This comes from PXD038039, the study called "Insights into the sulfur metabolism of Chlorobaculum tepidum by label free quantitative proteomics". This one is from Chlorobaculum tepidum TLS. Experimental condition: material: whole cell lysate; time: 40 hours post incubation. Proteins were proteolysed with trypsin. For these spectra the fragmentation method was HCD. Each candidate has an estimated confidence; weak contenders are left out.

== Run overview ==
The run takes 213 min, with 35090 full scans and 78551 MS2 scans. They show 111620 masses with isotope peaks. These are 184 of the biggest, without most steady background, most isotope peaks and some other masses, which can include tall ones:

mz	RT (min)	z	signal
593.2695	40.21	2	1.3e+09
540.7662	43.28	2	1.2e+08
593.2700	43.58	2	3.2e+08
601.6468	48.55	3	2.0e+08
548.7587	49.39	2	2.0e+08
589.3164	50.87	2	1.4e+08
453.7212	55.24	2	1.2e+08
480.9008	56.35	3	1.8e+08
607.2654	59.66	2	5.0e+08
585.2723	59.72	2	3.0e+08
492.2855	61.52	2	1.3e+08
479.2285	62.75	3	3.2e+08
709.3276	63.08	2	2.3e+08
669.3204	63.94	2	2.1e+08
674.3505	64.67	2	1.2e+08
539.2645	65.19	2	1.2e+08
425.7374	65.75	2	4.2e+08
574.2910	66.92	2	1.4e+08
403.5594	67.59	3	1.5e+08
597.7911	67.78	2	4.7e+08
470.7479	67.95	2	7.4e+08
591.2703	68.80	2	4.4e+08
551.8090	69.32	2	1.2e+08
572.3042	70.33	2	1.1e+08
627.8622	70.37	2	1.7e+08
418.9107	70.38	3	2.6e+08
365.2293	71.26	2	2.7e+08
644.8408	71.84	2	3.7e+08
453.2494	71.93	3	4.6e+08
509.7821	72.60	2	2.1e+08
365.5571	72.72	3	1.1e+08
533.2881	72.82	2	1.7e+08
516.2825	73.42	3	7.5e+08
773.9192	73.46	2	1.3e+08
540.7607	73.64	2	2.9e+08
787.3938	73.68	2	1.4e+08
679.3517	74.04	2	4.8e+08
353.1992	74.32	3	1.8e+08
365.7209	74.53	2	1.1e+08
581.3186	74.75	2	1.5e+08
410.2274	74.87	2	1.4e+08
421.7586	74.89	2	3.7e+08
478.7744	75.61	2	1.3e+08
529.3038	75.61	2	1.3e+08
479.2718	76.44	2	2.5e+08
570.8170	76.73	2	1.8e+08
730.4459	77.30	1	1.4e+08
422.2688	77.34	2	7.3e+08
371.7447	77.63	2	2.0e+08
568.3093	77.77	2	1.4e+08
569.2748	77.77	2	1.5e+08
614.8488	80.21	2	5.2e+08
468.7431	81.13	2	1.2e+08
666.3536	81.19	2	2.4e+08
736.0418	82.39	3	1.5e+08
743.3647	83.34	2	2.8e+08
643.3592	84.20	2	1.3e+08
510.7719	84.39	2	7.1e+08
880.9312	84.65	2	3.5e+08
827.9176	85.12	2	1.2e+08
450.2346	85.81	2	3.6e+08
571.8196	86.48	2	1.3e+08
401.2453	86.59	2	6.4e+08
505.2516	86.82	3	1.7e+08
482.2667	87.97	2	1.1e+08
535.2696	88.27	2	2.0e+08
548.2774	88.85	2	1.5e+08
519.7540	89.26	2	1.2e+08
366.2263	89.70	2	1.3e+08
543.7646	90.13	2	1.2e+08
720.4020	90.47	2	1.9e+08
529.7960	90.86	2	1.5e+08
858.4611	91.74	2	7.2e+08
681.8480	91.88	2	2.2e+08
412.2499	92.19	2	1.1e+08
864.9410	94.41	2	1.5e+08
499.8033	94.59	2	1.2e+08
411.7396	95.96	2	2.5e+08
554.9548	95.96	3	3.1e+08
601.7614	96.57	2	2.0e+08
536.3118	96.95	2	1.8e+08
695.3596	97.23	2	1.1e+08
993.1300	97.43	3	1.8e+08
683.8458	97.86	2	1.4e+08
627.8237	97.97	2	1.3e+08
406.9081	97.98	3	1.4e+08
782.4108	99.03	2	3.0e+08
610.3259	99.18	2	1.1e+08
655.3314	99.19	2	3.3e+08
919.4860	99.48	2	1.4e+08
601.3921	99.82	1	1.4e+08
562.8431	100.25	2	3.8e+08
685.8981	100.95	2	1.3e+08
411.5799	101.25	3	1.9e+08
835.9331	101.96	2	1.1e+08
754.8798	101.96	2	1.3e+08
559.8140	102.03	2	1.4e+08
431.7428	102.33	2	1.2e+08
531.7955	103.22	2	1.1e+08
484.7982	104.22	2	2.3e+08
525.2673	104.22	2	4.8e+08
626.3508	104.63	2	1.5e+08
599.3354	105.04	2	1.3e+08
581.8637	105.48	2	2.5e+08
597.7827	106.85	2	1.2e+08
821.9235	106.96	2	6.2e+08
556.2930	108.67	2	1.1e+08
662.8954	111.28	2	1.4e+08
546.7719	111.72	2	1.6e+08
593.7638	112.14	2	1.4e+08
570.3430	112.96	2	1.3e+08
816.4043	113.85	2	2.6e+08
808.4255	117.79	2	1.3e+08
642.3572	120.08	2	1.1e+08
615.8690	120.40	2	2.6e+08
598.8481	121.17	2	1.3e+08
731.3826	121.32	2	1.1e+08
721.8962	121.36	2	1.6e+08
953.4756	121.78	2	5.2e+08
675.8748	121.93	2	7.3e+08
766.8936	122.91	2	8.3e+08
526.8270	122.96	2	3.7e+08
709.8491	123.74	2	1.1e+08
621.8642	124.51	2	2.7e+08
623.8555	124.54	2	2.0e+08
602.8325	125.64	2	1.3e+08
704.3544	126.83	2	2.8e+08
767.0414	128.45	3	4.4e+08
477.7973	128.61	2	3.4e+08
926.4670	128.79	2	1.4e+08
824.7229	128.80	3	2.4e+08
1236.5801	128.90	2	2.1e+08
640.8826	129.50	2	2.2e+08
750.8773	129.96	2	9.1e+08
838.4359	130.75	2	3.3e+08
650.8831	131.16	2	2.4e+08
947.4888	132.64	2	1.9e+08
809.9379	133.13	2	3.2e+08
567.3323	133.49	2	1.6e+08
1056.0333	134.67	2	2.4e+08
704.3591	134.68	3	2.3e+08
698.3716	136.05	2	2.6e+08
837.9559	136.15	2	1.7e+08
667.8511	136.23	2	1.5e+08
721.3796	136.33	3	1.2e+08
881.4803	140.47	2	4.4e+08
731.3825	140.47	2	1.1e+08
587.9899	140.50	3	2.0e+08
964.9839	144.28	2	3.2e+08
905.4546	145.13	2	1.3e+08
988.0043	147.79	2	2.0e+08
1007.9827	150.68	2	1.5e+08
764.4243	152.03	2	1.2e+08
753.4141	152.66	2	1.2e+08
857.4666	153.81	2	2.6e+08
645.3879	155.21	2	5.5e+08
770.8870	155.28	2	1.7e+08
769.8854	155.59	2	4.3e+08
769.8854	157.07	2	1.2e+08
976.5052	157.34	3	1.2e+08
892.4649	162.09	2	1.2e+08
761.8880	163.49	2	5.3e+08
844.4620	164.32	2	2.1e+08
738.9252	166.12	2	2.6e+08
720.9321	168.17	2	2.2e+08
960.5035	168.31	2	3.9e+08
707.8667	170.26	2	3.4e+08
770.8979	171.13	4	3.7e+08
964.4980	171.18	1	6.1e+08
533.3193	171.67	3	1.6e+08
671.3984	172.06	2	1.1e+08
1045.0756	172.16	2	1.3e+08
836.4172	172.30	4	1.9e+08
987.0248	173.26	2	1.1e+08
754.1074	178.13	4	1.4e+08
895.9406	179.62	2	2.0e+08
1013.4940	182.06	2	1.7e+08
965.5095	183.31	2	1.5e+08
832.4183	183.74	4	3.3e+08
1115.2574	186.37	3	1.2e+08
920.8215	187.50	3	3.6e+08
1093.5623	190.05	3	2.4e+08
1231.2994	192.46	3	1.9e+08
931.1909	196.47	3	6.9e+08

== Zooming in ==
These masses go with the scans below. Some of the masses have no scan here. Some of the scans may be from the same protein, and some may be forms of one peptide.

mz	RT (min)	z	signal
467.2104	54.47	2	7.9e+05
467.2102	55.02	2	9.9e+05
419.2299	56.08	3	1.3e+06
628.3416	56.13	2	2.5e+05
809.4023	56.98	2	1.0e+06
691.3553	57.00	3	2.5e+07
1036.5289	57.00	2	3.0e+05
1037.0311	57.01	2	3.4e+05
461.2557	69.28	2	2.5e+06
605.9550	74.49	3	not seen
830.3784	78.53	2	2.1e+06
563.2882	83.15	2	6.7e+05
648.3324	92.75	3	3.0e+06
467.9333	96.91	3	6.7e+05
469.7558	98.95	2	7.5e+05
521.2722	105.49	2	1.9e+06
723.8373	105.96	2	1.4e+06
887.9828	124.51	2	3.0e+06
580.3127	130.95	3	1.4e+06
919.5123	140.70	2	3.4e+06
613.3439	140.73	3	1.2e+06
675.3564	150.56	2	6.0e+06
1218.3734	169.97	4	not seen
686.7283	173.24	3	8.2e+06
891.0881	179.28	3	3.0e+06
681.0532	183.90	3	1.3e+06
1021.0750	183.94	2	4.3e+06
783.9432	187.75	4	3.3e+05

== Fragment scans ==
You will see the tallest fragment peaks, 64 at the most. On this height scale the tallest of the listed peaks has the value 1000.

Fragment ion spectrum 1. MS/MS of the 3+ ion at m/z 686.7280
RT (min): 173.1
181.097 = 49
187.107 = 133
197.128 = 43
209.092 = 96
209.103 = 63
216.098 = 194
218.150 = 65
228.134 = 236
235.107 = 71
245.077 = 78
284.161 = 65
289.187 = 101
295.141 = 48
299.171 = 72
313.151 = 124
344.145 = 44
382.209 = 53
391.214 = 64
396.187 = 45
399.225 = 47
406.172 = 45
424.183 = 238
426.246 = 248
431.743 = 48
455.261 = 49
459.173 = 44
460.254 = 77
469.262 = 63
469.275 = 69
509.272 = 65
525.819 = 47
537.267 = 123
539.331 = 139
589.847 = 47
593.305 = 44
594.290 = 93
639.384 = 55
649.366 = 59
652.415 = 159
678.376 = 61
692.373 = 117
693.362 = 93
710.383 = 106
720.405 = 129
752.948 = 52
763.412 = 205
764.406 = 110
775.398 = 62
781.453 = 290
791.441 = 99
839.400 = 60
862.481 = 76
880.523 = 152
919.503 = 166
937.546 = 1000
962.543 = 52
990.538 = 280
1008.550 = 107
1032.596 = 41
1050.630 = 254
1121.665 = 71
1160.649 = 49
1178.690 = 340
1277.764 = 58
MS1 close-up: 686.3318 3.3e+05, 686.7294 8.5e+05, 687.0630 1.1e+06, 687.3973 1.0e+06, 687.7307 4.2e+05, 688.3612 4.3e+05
Peaks accounted for: 209.092 [b2-NH3+]; 209.103 [internal HA]; 216.098 [internal SQ]; 218.150 [y2+]; 228.134 [internal GVA]; 289.187 [y3+]; 295.141 [b3-H2O+]; 299.171 [internal QIG]; 313.151 [b3+]; 399.225 [internal IGVE]; 424.183 [b4-NH3+]; 426.246 [y4+]; 469.275 [y9++]; 525.819 [y10++]; 537.267 [b5-NH3+]; 539.331 [y5+]; 589.847 [y12++]; 593.305 [b6-H2O+]; 594.290 [b6-NH3+]; 639.384 [y13++]; 652.415 [y6+]; 692.373 [b7-H2O+]; 693.362 [b7-NH3+]; 710.383 [b7+]; 752.948 [y16++]; 763.412 [b8-H2O+]; 781.453 [y7+]; 862.481 [b9-H2O+]; 880.523 [y8+]; 919.503 [b10-H2O+]; 937.546 [y9+]; 990.538 [b11-H2O+]; 1008.550 [b11+]; 1050.630 [y10+]; 1121.665 [y11+]; 1160.649 [b13-H2O+]; 1178.690 [y12+]; 1277.764 [y13+]
Leading candidate: QPSQIGVAVGAIGVELLHAAK - high

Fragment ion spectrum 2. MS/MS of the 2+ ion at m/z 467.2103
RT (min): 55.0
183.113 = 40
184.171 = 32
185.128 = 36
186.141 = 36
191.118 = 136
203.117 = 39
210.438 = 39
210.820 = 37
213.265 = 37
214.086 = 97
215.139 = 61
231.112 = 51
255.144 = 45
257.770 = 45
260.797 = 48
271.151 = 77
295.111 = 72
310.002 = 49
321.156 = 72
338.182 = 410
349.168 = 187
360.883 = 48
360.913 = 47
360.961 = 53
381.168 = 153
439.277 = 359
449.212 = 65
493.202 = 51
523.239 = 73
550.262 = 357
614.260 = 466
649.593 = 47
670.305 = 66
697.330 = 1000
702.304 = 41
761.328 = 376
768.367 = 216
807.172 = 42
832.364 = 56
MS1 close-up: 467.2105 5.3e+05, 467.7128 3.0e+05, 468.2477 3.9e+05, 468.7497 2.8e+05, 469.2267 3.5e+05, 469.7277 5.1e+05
Peaks accounted for: 321.156 [y2-NH3+]; 338.182 [y2+]; 349.168 [y5-CH4SO++]; 381.168 [y5++]; 449.212 [y3-H2O+]; 550.262 [y4-CH4SO+]; 614.260 [y4+]; 697.330 [y5-CH4SO+]; 761.328 [y5+]; 768.367 [y6-CH4SO+]; 832.364 [y6+]
Leading candidate: TAFM(+15.99)EYR - high

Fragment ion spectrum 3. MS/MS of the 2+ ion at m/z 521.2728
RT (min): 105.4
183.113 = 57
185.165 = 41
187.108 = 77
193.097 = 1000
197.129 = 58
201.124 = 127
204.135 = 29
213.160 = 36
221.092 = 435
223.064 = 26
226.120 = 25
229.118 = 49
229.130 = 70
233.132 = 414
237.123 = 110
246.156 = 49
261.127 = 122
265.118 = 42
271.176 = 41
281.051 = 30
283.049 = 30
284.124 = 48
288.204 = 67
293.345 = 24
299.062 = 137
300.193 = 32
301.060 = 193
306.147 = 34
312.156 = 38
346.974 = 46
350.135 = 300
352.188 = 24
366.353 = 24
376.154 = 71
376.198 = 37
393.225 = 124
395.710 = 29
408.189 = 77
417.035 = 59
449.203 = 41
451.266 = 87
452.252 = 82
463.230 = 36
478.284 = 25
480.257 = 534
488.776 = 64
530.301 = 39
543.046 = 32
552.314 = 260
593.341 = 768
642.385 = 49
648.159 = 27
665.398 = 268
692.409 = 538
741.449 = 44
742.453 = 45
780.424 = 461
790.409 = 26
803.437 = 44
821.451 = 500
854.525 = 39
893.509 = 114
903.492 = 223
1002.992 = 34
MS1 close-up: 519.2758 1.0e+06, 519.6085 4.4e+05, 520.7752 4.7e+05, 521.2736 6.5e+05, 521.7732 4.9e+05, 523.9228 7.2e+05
Peaks accounted for: 183.113 [internal IS-H2O]; 185.165 [internal VI-CO]; 193.097 [a2+]; 201.124 [internal IS]; 213.160 [internal VI]; 221.092 [b2+]; 229.118 [internal EV]; 229.130 [y2-NH3+]; 246.156 [y2+]; 300.193 [internal VIS]; 306.147 [internal SFA]; 350.135 [b3+]; 376.198 [y3-NH3+]; 393.225 [y3+]; 449.203 [b4+]; 463.230 [y4-NH3+]; 480.257 [y4+]; 593.341 [y5+]; 692.409 [y6+]; 803.437 [y7-H2O+]; 821.451 [y7+]
Leading candidate: GYEVISFAR - high

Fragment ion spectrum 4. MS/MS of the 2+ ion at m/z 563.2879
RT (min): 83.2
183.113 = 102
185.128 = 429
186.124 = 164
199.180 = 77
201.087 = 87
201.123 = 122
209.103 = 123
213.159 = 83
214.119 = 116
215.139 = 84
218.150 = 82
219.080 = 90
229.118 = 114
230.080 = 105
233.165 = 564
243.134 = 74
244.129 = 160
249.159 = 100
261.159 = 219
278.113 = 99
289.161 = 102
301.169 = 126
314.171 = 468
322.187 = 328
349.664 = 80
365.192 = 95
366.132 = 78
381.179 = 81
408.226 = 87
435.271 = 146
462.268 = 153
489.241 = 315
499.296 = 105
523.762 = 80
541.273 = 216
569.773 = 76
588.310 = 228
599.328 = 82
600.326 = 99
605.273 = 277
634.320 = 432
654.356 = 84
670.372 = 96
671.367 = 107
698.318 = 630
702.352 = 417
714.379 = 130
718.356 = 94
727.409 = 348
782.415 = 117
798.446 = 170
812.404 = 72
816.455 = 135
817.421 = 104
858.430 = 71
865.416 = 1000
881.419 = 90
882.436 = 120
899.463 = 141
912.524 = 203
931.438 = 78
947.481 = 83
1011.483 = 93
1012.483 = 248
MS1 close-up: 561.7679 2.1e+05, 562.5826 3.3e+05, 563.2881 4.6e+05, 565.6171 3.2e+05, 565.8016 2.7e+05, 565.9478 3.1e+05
Peaks accounted for: no assignments
Leading candidate: no confident match

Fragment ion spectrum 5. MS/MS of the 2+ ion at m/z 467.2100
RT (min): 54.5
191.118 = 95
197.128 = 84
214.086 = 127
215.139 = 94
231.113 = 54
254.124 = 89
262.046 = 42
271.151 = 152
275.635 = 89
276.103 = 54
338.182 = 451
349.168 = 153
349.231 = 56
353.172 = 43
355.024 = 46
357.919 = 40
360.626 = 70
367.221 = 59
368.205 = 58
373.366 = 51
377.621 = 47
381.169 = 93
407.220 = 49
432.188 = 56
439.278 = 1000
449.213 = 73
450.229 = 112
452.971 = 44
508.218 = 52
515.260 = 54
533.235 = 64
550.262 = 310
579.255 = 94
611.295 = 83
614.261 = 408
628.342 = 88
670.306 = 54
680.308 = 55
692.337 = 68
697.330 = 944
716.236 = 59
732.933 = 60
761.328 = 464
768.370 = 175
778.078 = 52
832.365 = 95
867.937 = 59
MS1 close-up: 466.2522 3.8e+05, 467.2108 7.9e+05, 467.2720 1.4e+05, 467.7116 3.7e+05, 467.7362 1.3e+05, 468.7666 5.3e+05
The same precursor as scan 2. Recurring here: that scan's y2+, y4+, y5+, y5++ and y6+.
Peaks accounted for: 338.182 [y2+]; 349.168 [y5-CH4SO++]; 381.169 [y5++]; 449.213 [y3-H2O+]; 550.262 [y4-CH4SO+]; 614.261 [y4+]; 697.330 [y5-CH4SO+]; 761.328 [y5+]; 768.370 [y6-CH4SO+]; 832.365 [y6+]
Leading candidate: TAFM(+15.99)EYR - high

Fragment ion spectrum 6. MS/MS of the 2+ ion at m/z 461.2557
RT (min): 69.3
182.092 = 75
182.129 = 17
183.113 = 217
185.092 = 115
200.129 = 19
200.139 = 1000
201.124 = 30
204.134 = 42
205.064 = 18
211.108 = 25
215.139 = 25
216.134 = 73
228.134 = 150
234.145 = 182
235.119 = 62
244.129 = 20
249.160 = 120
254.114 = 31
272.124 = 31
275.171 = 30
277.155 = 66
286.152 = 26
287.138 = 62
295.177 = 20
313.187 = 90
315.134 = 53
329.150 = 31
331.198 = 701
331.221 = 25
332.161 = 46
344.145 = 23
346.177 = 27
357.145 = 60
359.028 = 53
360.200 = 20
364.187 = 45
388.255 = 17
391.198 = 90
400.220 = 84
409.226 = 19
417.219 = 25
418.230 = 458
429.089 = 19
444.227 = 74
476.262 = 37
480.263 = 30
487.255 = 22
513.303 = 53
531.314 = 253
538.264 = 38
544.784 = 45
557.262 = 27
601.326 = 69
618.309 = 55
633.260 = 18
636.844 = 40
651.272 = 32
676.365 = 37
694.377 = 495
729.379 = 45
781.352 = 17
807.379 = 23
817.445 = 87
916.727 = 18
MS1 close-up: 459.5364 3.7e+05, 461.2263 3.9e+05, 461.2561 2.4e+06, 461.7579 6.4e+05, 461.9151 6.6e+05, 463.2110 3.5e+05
Peaks accounted for: 183.113 [internal LS-H2O]; 185.092 [internal SP]; 200.139 [a2+]; 201.124 [internal LS]; 211.108 [b2-NH3+]; 216.134 [y2-H2O+]; 228.134 [b2+]; 234.145 [y2+]; 249.160 [internal LY-CO]; 254.114 [internal SPS-H2O]; 272.124 [internal SPS]; 277.155 [internal LY]; 313.187 [y3-H2O+]; 331.198 [y3+]; 346.177 [internal YLS-H2O]; 364.187 [internal YLS]; 391.198 [b3+]; 400.220 [y4-H2O+]; 418.230 [y4+]; 487.255 [b4-NH3+]; 513.303 [y5-H2O+]; 531.314 [y5+]; 676.365 [y6-H2O+]; 694.377 [y6+]
Leading candidate: NLYLSPSK - high

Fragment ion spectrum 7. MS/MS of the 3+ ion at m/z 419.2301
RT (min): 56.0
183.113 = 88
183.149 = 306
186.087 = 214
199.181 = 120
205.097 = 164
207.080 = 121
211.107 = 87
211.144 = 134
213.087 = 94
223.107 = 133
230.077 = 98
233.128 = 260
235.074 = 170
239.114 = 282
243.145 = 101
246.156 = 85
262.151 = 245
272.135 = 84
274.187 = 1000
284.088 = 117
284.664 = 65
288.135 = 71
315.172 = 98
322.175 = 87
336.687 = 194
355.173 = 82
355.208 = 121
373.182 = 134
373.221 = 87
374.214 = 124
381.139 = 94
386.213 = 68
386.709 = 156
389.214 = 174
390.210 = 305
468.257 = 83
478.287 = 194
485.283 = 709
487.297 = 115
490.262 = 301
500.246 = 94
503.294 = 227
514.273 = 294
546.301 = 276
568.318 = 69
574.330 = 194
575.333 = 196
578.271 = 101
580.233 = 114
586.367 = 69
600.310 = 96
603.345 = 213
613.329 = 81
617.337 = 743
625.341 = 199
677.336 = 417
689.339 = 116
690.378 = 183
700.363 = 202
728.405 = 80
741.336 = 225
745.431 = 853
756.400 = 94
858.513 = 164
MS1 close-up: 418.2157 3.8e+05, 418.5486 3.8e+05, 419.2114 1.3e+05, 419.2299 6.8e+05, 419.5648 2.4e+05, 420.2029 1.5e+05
Peaks accounted for: 186.087 [b2+]; 243.145 [y4-H2O++]; 262.151 [y2+]; 284.088 [b3-NH3+]; 373.182 [y3-NH3+]; 373.221 [y6++]; 381.139 [b4-NH3+]; 390.210 [y3+]; 478.287 [y8++]; 485.283 [y4-H2O+]; 503.294 [y4+]; 600.310 [y5-NH3+]; 617.337 [y5+]; 728.405 [y6-NH3+]; 745.431 [y6+]; 858.513 [y7+]
Leading candidate: ANDPIKNIQSR - high
Likely co-fragmented peptide: HTPEDVSLQAR/3 at m/z 418.22, with 239.114 [b2+]; 246.156 [y2+]; 374.214 [y3+]; 487.297 [y4+]; 574.330 [y5+]; 580.233 [b5+]

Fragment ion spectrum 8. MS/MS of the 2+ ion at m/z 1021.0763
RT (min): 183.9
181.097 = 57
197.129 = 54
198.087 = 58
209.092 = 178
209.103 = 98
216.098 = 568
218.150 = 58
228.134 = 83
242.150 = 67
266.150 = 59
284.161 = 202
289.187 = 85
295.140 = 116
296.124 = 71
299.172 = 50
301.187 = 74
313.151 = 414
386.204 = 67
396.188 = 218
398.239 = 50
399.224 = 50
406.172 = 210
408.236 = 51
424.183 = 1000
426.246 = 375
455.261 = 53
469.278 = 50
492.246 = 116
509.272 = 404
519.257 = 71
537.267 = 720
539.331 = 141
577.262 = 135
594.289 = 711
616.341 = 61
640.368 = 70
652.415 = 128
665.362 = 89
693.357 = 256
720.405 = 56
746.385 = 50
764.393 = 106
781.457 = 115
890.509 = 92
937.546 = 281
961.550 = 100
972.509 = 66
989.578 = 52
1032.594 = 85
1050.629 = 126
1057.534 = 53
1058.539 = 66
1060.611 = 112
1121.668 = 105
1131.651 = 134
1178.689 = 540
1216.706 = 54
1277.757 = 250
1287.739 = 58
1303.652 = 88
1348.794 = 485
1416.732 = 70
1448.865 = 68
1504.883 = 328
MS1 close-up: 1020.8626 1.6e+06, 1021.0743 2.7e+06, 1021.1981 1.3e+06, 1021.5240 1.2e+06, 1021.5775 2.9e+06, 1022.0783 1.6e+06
Relative to scan 1, this peptide measures about 17.02 Da lighter. Recurring here: scan 1's y5+, y6+, y7+, y9+, y10+, y11+, y12+ and y13+. Shifted by that mass: scan 1's b3+ to 296.124, b7+ to 693.357.
Peaks accounted for: 181.097 [a2+]; 198.087 [internal SQ-H2O]; 209.092 [b2+]; 209.103 [internal HA]; 216.098 [internal SQ]; 218.150 [y2+]; 228.134 [internal GVA]; 289.187 [y3+]; 295.140 [internal PSQ-H2O]; 296.124 [b3+]; 299.172 [internal QIG]; 313.151 [internal PSQ]; 386.204 [internal SQIG]; 396.188 [a4+]; 398.239 [internal QIGV]; 399.224 [internal IGVE]; 406.172 [b4-H2O+]; 408.236 [y4-H2O+]; 424.183 [b4+]; 426.246 [y4+]; 509.272 [a5+]; 519.257 [b5-H2O+]; 537.267 [b5+]; 539.331 [y5+]; 577.262 [b6-NH3+]; 594.289 [b6+]; 652.415 [y6+]; 665.362 [a7+]; 693.357 [b7+]; 746.385 [b8-H2O+]; 764.393 [b8+]; 781.457 [y7+]; 937.546 [y9+]; 1050.629 [y10+]; 1121.668 [y11+]; 1178.689 [y12+]; 1277.757 [y13+]; 1348.794 [y14+]; 1504.883 [y16+]
Leading candidate: (-17.03)-QPSQIGVAVGAIGVELLHAAK - high
Likely co-fragmented peptide: GIAQVGM(+15.99)EAAIPVSFGVLTTENLEQAIER/3 at m/z 1020.53, with 242.150 [b3+]; 469.278 [b5+]; 616.341 [y5+]; 972.509 [y8+]; 1057.534 [b11+]; 1303.652 [y11+]; 1416.732 [y12+]

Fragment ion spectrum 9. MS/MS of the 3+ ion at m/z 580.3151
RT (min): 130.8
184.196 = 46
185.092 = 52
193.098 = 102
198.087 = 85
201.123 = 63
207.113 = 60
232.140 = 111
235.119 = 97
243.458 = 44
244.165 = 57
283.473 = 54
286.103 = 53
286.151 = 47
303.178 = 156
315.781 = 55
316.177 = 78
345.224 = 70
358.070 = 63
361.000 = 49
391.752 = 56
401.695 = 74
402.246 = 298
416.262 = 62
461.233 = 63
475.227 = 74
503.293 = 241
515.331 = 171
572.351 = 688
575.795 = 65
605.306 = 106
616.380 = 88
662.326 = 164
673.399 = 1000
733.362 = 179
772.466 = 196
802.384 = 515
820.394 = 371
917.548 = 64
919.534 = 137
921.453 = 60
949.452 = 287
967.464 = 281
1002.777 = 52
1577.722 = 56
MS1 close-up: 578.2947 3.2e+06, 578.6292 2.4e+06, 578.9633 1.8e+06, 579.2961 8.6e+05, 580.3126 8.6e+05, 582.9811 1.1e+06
Peaks accounted for: 201.123 [internal VT]; 232.140 [y2+]; 235.119 [b2+]; 286.151 [y3-NH3+]; 303.178 [y3+]; 316.177 [b3-H2O+]; 401.695 [b9-H2O++]; 402.246 [y4+]; 475.227 [b10-H2O++]; 515.331 [y5+]; 572.351 [y6+]; 605.306 [b6+]; 662.326 [b7+]; 673.399 [y7+]; 733.362 [b8+]; 772.466 [y8+]; 802.384 [b9-H2O+]; 820.394 [b9+]; 919.534 [y9+]; 949.452 [b10-H2O+]; 967.464 [b10+]
Leading candidate: HPVEAAGASFVTGIVAGR - high

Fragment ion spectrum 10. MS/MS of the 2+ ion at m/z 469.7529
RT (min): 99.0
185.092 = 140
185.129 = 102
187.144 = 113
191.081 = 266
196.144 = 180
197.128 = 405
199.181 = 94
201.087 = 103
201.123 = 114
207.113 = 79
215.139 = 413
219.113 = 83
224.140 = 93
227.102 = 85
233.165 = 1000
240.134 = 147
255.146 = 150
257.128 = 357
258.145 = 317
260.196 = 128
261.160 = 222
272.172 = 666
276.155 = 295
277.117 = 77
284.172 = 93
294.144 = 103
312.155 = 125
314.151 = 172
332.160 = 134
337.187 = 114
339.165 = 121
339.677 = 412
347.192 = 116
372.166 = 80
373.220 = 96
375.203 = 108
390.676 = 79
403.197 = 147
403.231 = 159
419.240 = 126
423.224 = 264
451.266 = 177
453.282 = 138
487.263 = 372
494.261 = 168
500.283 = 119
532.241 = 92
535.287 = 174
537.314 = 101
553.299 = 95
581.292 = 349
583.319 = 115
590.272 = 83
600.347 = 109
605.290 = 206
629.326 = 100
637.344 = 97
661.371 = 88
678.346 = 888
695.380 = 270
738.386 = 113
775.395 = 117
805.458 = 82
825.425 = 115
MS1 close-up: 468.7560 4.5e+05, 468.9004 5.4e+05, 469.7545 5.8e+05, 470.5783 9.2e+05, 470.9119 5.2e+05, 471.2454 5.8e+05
Peaks accounted for: 233.165 [a2+]; 258.145 [y2-H2O+]; 261.160 [b2+]; 276.155 [y2+]; 314.151 [internal PSF-H2O]; 332.160 [internal PSF]; 339.677 [y6++]; 347.192 [y3+]; 403.197 [internal PSFA]; 494.261 [y4+]; 532.241 [internal PSFAE]; 581.292 [y5+]; 678.346 [y6+]
Leading candidate: FLPSFAEK - high

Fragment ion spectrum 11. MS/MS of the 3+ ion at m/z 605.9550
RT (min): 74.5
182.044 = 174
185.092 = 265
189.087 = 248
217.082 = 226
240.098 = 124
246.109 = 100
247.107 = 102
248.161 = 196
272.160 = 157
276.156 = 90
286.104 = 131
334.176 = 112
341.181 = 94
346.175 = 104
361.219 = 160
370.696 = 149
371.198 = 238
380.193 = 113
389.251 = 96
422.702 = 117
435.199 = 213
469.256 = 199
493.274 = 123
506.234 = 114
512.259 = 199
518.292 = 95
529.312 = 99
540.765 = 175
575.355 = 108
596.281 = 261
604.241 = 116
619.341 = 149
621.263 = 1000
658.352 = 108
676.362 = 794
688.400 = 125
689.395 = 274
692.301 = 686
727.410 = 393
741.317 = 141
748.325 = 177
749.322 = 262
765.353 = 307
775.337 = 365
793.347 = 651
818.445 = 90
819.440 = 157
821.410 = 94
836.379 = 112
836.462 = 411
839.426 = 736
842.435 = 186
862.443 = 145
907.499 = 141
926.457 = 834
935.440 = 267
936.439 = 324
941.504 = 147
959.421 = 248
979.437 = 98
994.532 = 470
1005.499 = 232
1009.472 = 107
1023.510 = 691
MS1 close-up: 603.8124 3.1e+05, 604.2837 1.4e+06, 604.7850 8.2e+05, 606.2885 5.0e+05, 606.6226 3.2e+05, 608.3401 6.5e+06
Peaks accounted for: 185.092 [internal PS]; 389.251 [y3+]; 435.199 [b3+]; 506.234 [b4+]; 512.259 [y9++]; 518.292 [y4+]; 604.241 [b5-NH3+]; 619.341 [y5+]; 621.263 [b5+]; 658.352 [y6-H2O+]; 676.362 [y6+]; 692.301 [b6+]; 765.353 [a7+]; 775.337 [b7-H2O+]; 793.347 [b7+]; 821.410 [y7-H2O+]; 839.426 [y7+]; 926.457 [y8+]; 959.421 [b9-H2O+]; 1005.499 [y9-H2O+]; 1023.510 [y9+]
Leading candidate: RYDADATPSYGTETLR - high
Likely co-fragmented peptide: SESAFNTTVVR/2 at m/z 605.81, with 217.082 [b2+]; 575.355 [y5+]; 689.395 [y6+]; 836.462 [y7+]; 907.499 [y8+]; 994.532 [y9+]

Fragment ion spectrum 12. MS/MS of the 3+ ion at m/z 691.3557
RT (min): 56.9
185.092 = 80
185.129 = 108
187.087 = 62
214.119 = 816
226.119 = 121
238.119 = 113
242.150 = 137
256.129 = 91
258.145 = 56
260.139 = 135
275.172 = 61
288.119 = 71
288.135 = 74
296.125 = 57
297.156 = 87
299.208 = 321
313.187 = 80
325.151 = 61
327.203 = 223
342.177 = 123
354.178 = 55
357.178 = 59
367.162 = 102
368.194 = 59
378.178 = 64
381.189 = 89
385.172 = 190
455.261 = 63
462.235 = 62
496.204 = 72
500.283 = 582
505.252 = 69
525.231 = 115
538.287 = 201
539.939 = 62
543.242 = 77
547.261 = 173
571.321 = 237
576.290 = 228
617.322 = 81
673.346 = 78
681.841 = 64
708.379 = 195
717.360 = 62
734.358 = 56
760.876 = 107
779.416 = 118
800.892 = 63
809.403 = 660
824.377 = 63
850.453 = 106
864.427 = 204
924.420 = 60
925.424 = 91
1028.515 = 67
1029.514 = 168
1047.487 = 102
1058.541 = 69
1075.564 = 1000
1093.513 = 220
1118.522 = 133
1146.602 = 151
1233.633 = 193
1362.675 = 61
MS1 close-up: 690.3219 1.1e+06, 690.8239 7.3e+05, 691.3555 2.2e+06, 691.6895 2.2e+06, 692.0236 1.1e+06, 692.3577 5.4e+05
Peaks accounted for: 185.092 [internal PS]; 185.129 [internal AI]; 214.119 [b3+]; 226.119 [internal QP]; 238.119 [internal PSA-H2O]; 242.150 [internal IQ]; 256.129 [internal PSA]; 258.145 [y2-NH3+]; 275.172 [y2+]; 288.119 [internal SAE]; 297.156 [internal APQ]; 299.208 [a4+]; 313.187 [internal AIQ]; 327.203 [b4+]; 354.178 [internal PQQ]; 368.194 [internal APQA]; 385.172 [internal PSAE]; 455.261 [b5+]; 500.283 [y4+]; 505.252 [internal PQAAH]; 538.287 [y10++]; 543.242 [internal PSAESA]; 571.321 [y5+]; 576.290 [internal PQAAHA]; 617.322 [y12++]; 681.841 [y13++]; 708.379 [y6+]; 717.360 [y14++]; 760.876 [y15++]; 779.416 [y7+]; 800.892 [y16-NH3++]; 809.403 [y16++]; 850.453 [y8+]; 864.427 [y17-H2O++]; 1058.541 [y10-NH3+]; 1075.564 [y10+]; 1146.602 [y11+]; 1233.633 [y12+]; 1362.675 [y13+]
Leading candidate: AAAIQPSAESAPQAAHAPQQK - high

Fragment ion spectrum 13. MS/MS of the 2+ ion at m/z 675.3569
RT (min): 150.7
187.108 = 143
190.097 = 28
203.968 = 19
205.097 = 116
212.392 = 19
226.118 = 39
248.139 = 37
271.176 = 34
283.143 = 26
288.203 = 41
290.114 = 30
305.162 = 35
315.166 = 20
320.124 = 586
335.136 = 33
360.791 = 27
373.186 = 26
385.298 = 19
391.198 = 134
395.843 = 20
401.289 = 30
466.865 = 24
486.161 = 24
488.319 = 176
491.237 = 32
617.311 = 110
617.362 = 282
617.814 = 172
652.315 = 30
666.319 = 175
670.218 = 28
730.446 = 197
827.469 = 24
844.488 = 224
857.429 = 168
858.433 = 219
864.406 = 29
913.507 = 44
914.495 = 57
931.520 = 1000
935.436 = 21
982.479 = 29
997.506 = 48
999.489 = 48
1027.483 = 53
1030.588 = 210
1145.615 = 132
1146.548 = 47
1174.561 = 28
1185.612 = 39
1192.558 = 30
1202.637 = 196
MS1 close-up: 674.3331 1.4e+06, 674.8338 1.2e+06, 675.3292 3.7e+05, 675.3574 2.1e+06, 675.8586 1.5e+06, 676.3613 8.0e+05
Peaks accounted for: 187.108 [internal VS]; 205.097 [b2+]; 271.176 [y2-NH3+]; 288.203 [y2+]; 315.166 [internal SNL]; 320.124 [b3+]; 401.289 [y3+]; 488.319 [y4+]; 617.362 [y5+]; 730.446 [y6+]; 827.469 [y7-NH3+]; 844.488 [y7+]; 913.507 [y8-H2O+]; 914.495 [y8-NH3+]; 931.520 [y8+]; 1030.588 [y9+]; 1145.615 [y10+]; 1185.612 [y11-NH3+]; 1202.637 [y11+]
Leading candidate: FGDVSNLESLLR - high

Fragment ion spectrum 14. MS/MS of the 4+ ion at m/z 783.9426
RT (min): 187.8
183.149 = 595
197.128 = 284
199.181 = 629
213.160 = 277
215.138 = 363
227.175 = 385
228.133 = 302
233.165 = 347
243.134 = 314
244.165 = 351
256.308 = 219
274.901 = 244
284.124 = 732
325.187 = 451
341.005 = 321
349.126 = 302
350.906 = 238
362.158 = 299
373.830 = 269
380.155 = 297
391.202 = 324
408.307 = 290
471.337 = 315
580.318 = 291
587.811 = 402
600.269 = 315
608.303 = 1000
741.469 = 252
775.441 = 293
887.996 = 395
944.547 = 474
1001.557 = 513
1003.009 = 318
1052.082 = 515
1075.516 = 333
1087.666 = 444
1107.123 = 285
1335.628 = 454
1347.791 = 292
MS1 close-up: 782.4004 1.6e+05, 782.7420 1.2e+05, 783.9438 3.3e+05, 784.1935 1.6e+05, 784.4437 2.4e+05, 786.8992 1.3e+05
Peaks accounted for: 199.181 [a2+]; 227.175 [b2+]; 228.133 [internal IGG]; 244.165 [y2+]; 284.124 [internal PGE]; 325.187 [internal PIGG]; 887.996 [y15++]; 944.547 [y16++]; 1001.557 [y17++]; 1052.082 [y18++]; 1087.666 [y9+]; 1347.791 [y11+]
Leading candidate: ILPIGGPGEPVTNLDQALM(+15.99)LFELLGRKPK - fairly high

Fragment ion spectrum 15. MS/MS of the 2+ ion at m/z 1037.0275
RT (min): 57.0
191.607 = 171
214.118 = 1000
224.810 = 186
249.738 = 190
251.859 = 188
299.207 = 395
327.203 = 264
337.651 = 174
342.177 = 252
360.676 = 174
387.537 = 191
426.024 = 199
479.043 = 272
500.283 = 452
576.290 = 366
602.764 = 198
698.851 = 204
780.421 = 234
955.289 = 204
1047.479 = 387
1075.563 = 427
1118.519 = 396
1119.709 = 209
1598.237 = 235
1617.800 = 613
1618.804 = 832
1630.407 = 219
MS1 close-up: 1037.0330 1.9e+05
Peaks accounted for: 214.118 [b3+]; 299.207 [a4+]; 327.203 [b4+]; 500.283 [y4+]; 576.290 [internal PQAAHA]; 1075.563 [y10+]; 1617.800 [y16+]; 1618.804 [y16+ 13C]
Leading candidate: AAAIQPSAESAPQAAHAPQQK selected as M+1 - fairly high

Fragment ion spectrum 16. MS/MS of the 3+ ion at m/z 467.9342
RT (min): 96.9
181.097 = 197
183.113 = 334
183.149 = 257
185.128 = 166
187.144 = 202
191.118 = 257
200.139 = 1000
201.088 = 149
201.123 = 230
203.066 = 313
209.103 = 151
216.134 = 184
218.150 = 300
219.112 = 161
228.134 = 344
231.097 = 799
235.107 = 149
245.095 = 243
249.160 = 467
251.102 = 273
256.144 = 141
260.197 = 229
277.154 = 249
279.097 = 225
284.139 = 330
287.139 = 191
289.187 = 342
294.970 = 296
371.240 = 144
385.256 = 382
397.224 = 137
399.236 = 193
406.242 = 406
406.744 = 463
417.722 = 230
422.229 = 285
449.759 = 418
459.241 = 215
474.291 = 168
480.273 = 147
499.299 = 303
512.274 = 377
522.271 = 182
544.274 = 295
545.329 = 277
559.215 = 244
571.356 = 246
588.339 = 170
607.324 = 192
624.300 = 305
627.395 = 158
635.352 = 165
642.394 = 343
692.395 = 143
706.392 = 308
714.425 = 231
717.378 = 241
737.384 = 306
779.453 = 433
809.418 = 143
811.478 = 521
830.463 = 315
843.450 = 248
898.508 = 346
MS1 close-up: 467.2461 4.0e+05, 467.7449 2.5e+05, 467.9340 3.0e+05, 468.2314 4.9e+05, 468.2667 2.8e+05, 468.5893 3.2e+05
Relative to scan 6, this peptide measures about 480.28 Da heavier. Recurring here: scan 6's b2+. Moved by the same mass: scan 6's y2+ to 714.425 (y6+ here), y3+ to 811.478 (y7+ here), y4+ to 898.508 (y8+ here).
Peaks accounted for: 200.139 [a2+]; 228.134 [b2+]; 385.256 [y3+]; 406.242 [y7++]; 449.759 [y8++]; 499.299 [y4+]; 627.395 [y5+]; 714.425 [y6+]; 811.478 [y7+]; 898.508 [y8+]
Leading candidate: NLYLSPSKNPLR - high
Likely co-fragmented peptide: SDIPM(+15.99)HALSM(+15.99)LR/3 at m/z 468.23, with 203.066 [b2+]; 522.271 [y4+]; 635.352 [y5+]; 706.392 [y6+]; 843.450 [y7+]

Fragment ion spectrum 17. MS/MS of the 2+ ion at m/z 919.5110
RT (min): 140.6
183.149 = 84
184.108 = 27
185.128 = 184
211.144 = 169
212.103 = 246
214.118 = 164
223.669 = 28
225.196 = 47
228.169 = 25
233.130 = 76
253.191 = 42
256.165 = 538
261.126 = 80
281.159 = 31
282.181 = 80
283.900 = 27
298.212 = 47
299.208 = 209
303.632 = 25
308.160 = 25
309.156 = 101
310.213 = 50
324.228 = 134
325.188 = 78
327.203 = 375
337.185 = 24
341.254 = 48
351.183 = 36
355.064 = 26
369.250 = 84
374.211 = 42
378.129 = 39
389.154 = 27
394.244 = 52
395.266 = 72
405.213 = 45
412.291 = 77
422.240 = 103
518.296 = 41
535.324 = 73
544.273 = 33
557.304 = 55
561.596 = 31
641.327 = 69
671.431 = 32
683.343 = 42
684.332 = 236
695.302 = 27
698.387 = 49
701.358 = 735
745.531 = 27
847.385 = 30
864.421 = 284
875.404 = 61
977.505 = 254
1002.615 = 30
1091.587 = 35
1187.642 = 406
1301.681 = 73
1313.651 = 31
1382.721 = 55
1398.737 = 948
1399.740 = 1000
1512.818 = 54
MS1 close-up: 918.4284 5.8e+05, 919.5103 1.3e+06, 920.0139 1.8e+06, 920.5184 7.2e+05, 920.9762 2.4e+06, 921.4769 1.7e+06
Peaks accounted for: 183.149 [internal LP-CO]; 184.108 [internal PN-CO]; 185.128 [b2+]; 211.144 [internal LP]; 212.103 [internal PN]; 214.118 [internal AAA]; 228.169 [a3+]; 256.165 [b3+]; 282.181 [internal ALP]; 299.208 [a4+]; 309.156 [internal PNP]; 324.228 [internal PIL]; 325.188 [internal LPN]; 327.203 [b4+]; 374.211 [internal LYP]; 422.240 [internal LPNP]; 535.324 [internal PNPIL]; 683.343 [y7-H2O+]; 684.332 [y7-NH3+]; 698.387 [internal PNPILY]; 701.358 [y7+]; 864.421 [y8+]; 977.505 [y9+]; 1187.642 [y11+]; 1301.681 [y12+]; 1398.737 [y13+]; 1399.740 [y13+ 13C]
Leading candidate: LAAALPNPILYPPTGSSR - high

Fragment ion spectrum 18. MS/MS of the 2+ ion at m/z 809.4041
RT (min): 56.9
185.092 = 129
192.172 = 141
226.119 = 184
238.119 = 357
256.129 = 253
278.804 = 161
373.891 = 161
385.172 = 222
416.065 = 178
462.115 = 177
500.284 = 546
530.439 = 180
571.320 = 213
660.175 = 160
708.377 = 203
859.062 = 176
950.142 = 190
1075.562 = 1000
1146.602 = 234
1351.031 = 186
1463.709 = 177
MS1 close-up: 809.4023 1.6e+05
Relative to scan 12, the neutral mass is about 454.25 Da lighter. The two peak together, so the shorter may have broken off the longer in the ion source. Recurring here: scan 12's y4+, y5+, y6+, y10+ and y11+.
Peaks accounted for: 185.092 [b2+]; 226.119 [internal PQ]; 238.119 [b3-H2O+]; 256.129 [b3+]; 385.172 [b4+]; 500.284 [y4+]; 571.320 [y5+]; 708.377 [y6+]; 1075.562 [y10+]; 1146.602 [y11+]
Leading candidate: PSAESAPQAAHAPQQK - high

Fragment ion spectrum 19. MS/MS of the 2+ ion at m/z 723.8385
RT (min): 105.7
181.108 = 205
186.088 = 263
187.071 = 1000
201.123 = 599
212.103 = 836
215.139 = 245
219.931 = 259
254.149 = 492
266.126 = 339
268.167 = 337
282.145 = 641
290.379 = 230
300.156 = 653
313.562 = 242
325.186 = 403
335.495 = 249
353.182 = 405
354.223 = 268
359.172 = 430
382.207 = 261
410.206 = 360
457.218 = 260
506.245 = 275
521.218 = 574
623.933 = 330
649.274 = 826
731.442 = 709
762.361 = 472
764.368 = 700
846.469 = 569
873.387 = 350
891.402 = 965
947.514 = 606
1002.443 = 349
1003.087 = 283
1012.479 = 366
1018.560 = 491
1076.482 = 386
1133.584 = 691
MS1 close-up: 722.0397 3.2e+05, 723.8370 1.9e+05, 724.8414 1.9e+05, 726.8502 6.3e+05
Peaks accounted for: 187.071 [b2+]; 266.126 [internal GAH]; 282.145 [b3-H2O+]; 300.156 [b3+]; 353.182 [b4-H2O+]; 410.206 [b5-H2O+]; 457.218 [y4-CH4SO+]; 521.218 [y4+]; 649.274 [y6+]; 762.361 [y7+]; 873.387 [y8-H2O+]; 891.402 [y8+]; 1012.479 [y10-CH4SO+]; 1076.482 [y10+]
Leading candidate: EGLAGQELGAHAM(+15.99)F - high

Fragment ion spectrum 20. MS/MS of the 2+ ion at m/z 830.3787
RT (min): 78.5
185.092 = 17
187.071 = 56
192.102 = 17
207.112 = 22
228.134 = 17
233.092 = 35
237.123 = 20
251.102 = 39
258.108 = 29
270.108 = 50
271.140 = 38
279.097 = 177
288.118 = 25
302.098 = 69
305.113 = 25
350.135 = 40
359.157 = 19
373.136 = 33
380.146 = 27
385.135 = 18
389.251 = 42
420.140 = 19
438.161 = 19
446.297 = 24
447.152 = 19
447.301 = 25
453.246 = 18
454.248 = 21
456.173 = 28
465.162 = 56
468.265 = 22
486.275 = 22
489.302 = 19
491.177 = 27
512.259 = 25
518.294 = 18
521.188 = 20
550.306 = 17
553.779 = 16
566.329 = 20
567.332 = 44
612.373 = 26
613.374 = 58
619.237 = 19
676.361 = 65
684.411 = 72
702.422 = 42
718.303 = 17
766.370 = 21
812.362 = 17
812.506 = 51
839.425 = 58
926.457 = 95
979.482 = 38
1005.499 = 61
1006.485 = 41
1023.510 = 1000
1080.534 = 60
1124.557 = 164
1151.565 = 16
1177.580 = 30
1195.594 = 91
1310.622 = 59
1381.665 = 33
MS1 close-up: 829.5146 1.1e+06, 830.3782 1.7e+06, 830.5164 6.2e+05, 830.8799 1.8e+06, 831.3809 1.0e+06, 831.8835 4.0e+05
Against scan 11, the neutral mass is about 156.10 Da lighter. Shared peaks include scan 11's y3+, y4+, y6+, y7+, y8+, y9+ and y9++. Shifted by that mass: scan 11's b3+ to 279.097 (b2+ here), b4+ to 350.135 (b3+ here), b5+ to 465.162 (b4+ here).
Peaks accounted for: 185.092 [internal PS]; 187.071 [internal DA]; 251.102 [a2+]; 258.108 [internal ADA]; 270.108 [internal DAT-H2O]; 279.097 [b2+]; 288.118 [internal DAT]; 302.098 [internal DAD]; 350.135 [b3+]; 359.157 [internal ADAT]; 373.136 [internal DADA]; 389.251 [y3+]; 447.152 [b4-H2O+]; 465.162 [b4+]; 512.259 [y9++]; 518.294 [y4+]; 553.779 [y10-H2O++]; 619.237 [b6-H2O+]; 676.361 [y6+]; 839.425 [y7+]; 926.457 [y8+]; 1005.499 [y9-H2O+]; 1006.485 [y9-NH3+]; 1023.510 [y9+]; 1124.557 [y10+]; 1177.580 [y11-H2O+]; 1195.594 [y11+]; 1310.622 [y12+]; 1381.665 [y13+]
Leading candidate: YDADATPSYGTETLR - high

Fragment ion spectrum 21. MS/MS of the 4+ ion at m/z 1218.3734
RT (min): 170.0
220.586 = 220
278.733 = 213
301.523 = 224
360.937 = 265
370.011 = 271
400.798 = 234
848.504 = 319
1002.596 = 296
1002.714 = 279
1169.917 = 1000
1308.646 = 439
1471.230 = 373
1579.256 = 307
Peaks accounted for: no assignments
Leading candidate: unidentified

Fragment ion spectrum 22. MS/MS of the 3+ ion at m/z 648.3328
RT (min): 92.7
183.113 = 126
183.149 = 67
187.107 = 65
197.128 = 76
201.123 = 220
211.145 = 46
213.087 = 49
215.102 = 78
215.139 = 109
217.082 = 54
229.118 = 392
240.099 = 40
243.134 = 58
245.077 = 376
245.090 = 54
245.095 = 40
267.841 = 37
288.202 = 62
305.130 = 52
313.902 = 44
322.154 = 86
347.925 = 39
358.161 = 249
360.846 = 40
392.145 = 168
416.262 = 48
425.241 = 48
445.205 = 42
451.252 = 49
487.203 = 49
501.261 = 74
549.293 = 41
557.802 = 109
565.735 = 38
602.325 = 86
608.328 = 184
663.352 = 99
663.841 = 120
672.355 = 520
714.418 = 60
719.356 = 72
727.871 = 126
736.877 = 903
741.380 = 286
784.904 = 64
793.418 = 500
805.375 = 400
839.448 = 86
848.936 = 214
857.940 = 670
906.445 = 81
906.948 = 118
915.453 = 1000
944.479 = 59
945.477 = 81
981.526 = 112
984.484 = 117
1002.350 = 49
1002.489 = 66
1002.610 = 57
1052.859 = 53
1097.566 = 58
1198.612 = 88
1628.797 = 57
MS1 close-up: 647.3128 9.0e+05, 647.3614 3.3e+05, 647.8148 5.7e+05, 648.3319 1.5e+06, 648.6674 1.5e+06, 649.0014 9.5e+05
Peaks accounted for: 197.128 [internal TI-H2O]; 201.123 [a2+]; 215.139 [internal TI]; 217.082 [internal DE-CO]; 229.118 [b2+]; 243.134 [internal EL]; 245.077 [internal DE]; 288.202 [y2+]; 358.161 [b3+]; 416.262 [y3+]; 487.203 [internal DELE]; 501.261 [y8++]; 549.293 [y9-NH3++]; 557.802 [y9++]; 602.325 [y5+]; 608.328 [y10++]; 663.352 [y11-H2O++]; 663.841 [y11-NH3++]; 672.355 [y11++]; 727.871 [y12-H2O++]; 736.877 [y12++]; 784.904 [y13-NH3++]; 793.418 [y13++]; 848.936 [y14-H2O++]; 857.940 [y14++]; 906.445 [y15-H2O++]; 906.948 [y15-NH3++]; 915.453 [y15++]; 984.484 [y8-NH3+]; 1097.566 [y9-NH3+]; 1198.612 [y10-NH3+]
Leading candidate: IDELEQTINERGEQIR - high

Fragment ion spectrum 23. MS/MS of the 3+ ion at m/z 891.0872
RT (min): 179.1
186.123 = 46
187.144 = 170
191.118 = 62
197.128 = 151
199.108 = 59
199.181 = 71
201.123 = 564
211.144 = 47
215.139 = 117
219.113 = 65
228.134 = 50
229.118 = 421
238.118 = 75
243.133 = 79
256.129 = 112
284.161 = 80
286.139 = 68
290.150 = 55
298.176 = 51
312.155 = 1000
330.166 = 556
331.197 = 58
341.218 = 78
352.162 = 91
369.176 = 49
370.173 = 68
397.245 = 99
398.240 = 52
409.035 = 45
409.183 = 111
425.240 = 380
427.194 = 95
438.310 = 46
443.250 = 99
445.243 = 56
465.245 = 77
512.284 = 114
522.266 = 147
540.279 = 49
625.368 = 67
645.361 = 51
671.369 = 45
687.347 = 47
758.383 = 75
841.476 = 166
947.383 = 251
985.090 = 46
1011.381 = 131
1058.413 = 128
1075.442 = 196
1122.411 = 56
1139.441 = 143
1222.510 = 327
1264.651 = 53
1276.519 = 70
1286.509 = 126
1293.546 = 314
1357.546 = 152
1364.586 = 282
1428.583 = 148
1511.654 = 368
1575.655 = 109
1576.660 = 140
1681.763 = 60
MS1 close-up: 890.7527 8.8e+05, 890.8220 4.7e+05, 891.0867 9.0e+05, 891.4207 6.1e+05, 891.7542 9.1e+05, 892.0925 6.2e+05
Peaks accounted for: 369.176 [y7++]; 1364.586 [b12+]; 1681.763 [y15-NH3+]
Leading candidate: NGGIKDSWDIDYQATRNSLDAGM(+15.99)K - low

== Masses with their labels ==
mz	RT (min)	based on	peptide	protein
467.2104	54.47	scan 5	TAFM(+15.99)EYR	mtgA
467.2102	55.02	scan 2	TAFM(+15.99)EYR	mtgA
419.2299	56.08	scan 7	ANDPIKNIQSR	DUF3618 domain-containing protein (Q8KBL7)
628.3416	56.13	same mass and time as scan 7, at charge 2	ANDPIKNIQSR	DUF3618 domain-containing protein (Q8KBL7)
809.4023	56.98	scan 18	PSAESAPQAAHAPQQK	DUF3618 domain-containing protein (Q8KBL7)
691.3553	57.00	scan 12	AAAIQPSAESAPQAAHAPQQK	DUF3618 domain-containing protein (Q8KBL7)
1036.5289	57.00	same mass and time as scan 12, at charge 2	AAAIQPSAESAPQAAHAPQQK	DUF3618 domain-containing protein (Q8KBL7)
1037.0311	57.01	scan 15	AAAIQPSAESAPQAAHAPQQK selected as M+1	DUF3618 domain-containing protein (Q8KBL7)
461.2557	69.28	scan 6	NLYLSPSK	mtgA
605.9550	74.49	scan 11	RYDADATPSYGTETLR	Divinyl chlorophyllide a 8-vinyl-reductase, chloroplastic (Q8KDI7)
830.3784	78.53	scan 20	YDADATPSYGTETLR	Divinyl chlorophyllide a 8-vinyl-reductase, chloroplastic (Q8KDI7)
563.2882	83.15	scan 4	no label	-
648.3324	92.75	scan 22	IDELEQTINERGEQIR	DUF3618 domain-containing protein (Q8KBL7)
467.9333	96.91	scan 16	NLYLSPSKNPLR	mtgA
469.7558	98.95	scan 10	FLPSFAEK	Divinyl chlorophyllide a 8-vinyl-reductase, chloroplastic (Q8KDI7)
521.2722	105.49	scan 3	GYEVISFAR	Divinyl chlorophyllide a 8-vinyl-reductase, chloroplastic (Q8KDI7)
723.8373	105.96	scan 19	EGLAGQELGAHAM(+15.99)F	Divinyl chlorophyllide a 8-vinyl-reductase, chloroplastic (Q8KDI7)
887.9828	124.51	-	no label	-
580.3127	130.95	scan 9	HPVEAAGASFVTGIVAGR	DUF3618 domain-containing protein (Q8KBL7)
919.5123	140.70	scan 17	LAAALPNPILYPPTGSSR	mtgA
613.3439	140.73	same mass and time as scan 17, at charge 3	LAAALPNPILYPPTGSSR	mtgA
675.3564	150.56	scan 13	FGDVSNLESLLR	Divinyl chlorophyllide a 8-vinyl-reductase, chloroplastic (Q8KDI7)
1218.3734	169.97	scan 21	no label	-
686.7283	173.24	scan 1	QPSQIGVAVGAIGVELLHAAK	DUF3618 domain-containing protein (Q8KBL7)
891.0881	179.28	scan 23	NGGIKDSWDIDYQATRNSLDAGM(+15.99)K (only a guess)	Divinyl chlorophyllide a 8-vinyl-reductase, chloroplastic (Q8KDI7), if the peptide is right
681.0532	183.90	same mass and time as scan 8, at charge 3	(-17.03)-QPSQIGVAVGAIGVELLHAAK	DUF3618 domain-containing protein (Q8KBL7)
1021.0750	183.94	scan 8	(-17.03)-QPSQIGVAVGAIGVELLHAAK	DUF3618 domain-containing protein (Q8KBL7)
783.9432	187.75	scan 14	ILPIGGPGEPVTNLDQALM(+15.99)LFELLGRKPK	Divinyl chlorophyllide a 8-vinyl-reductase, chloroplastic (Q8KDI7)

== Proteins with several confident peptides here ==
- Scans 1, 7, 8, 9, 12, 15, 18 and 22: 6 peptides of DUF3618 domain-containing protein (CT1769, Q8KBL7). These scans cover residues 4-30, 53-70 and 82-123 of its 139 residues.
- Scans 2, 5, 6, 16 and 17: 4 peptides of Biosynthetic peptidoglycan transglycosylase (mtgA, Q8KAX6). These scans cover residues 39-45, 122-133 and 193-210 of its 290 residues.
- Scans 3, 10, 11, 13, 14, 19 and 20: 7 peptides of Divinyl chlorophyllide a 8-vinyl-reductase, chloroplastic (CT1063, Q8KDI7). These scans cover residues 40-48, 73-84, 226-254, 276-283, 307-322 and 331-344 of its 344 residues. Scan 23 may belong here too.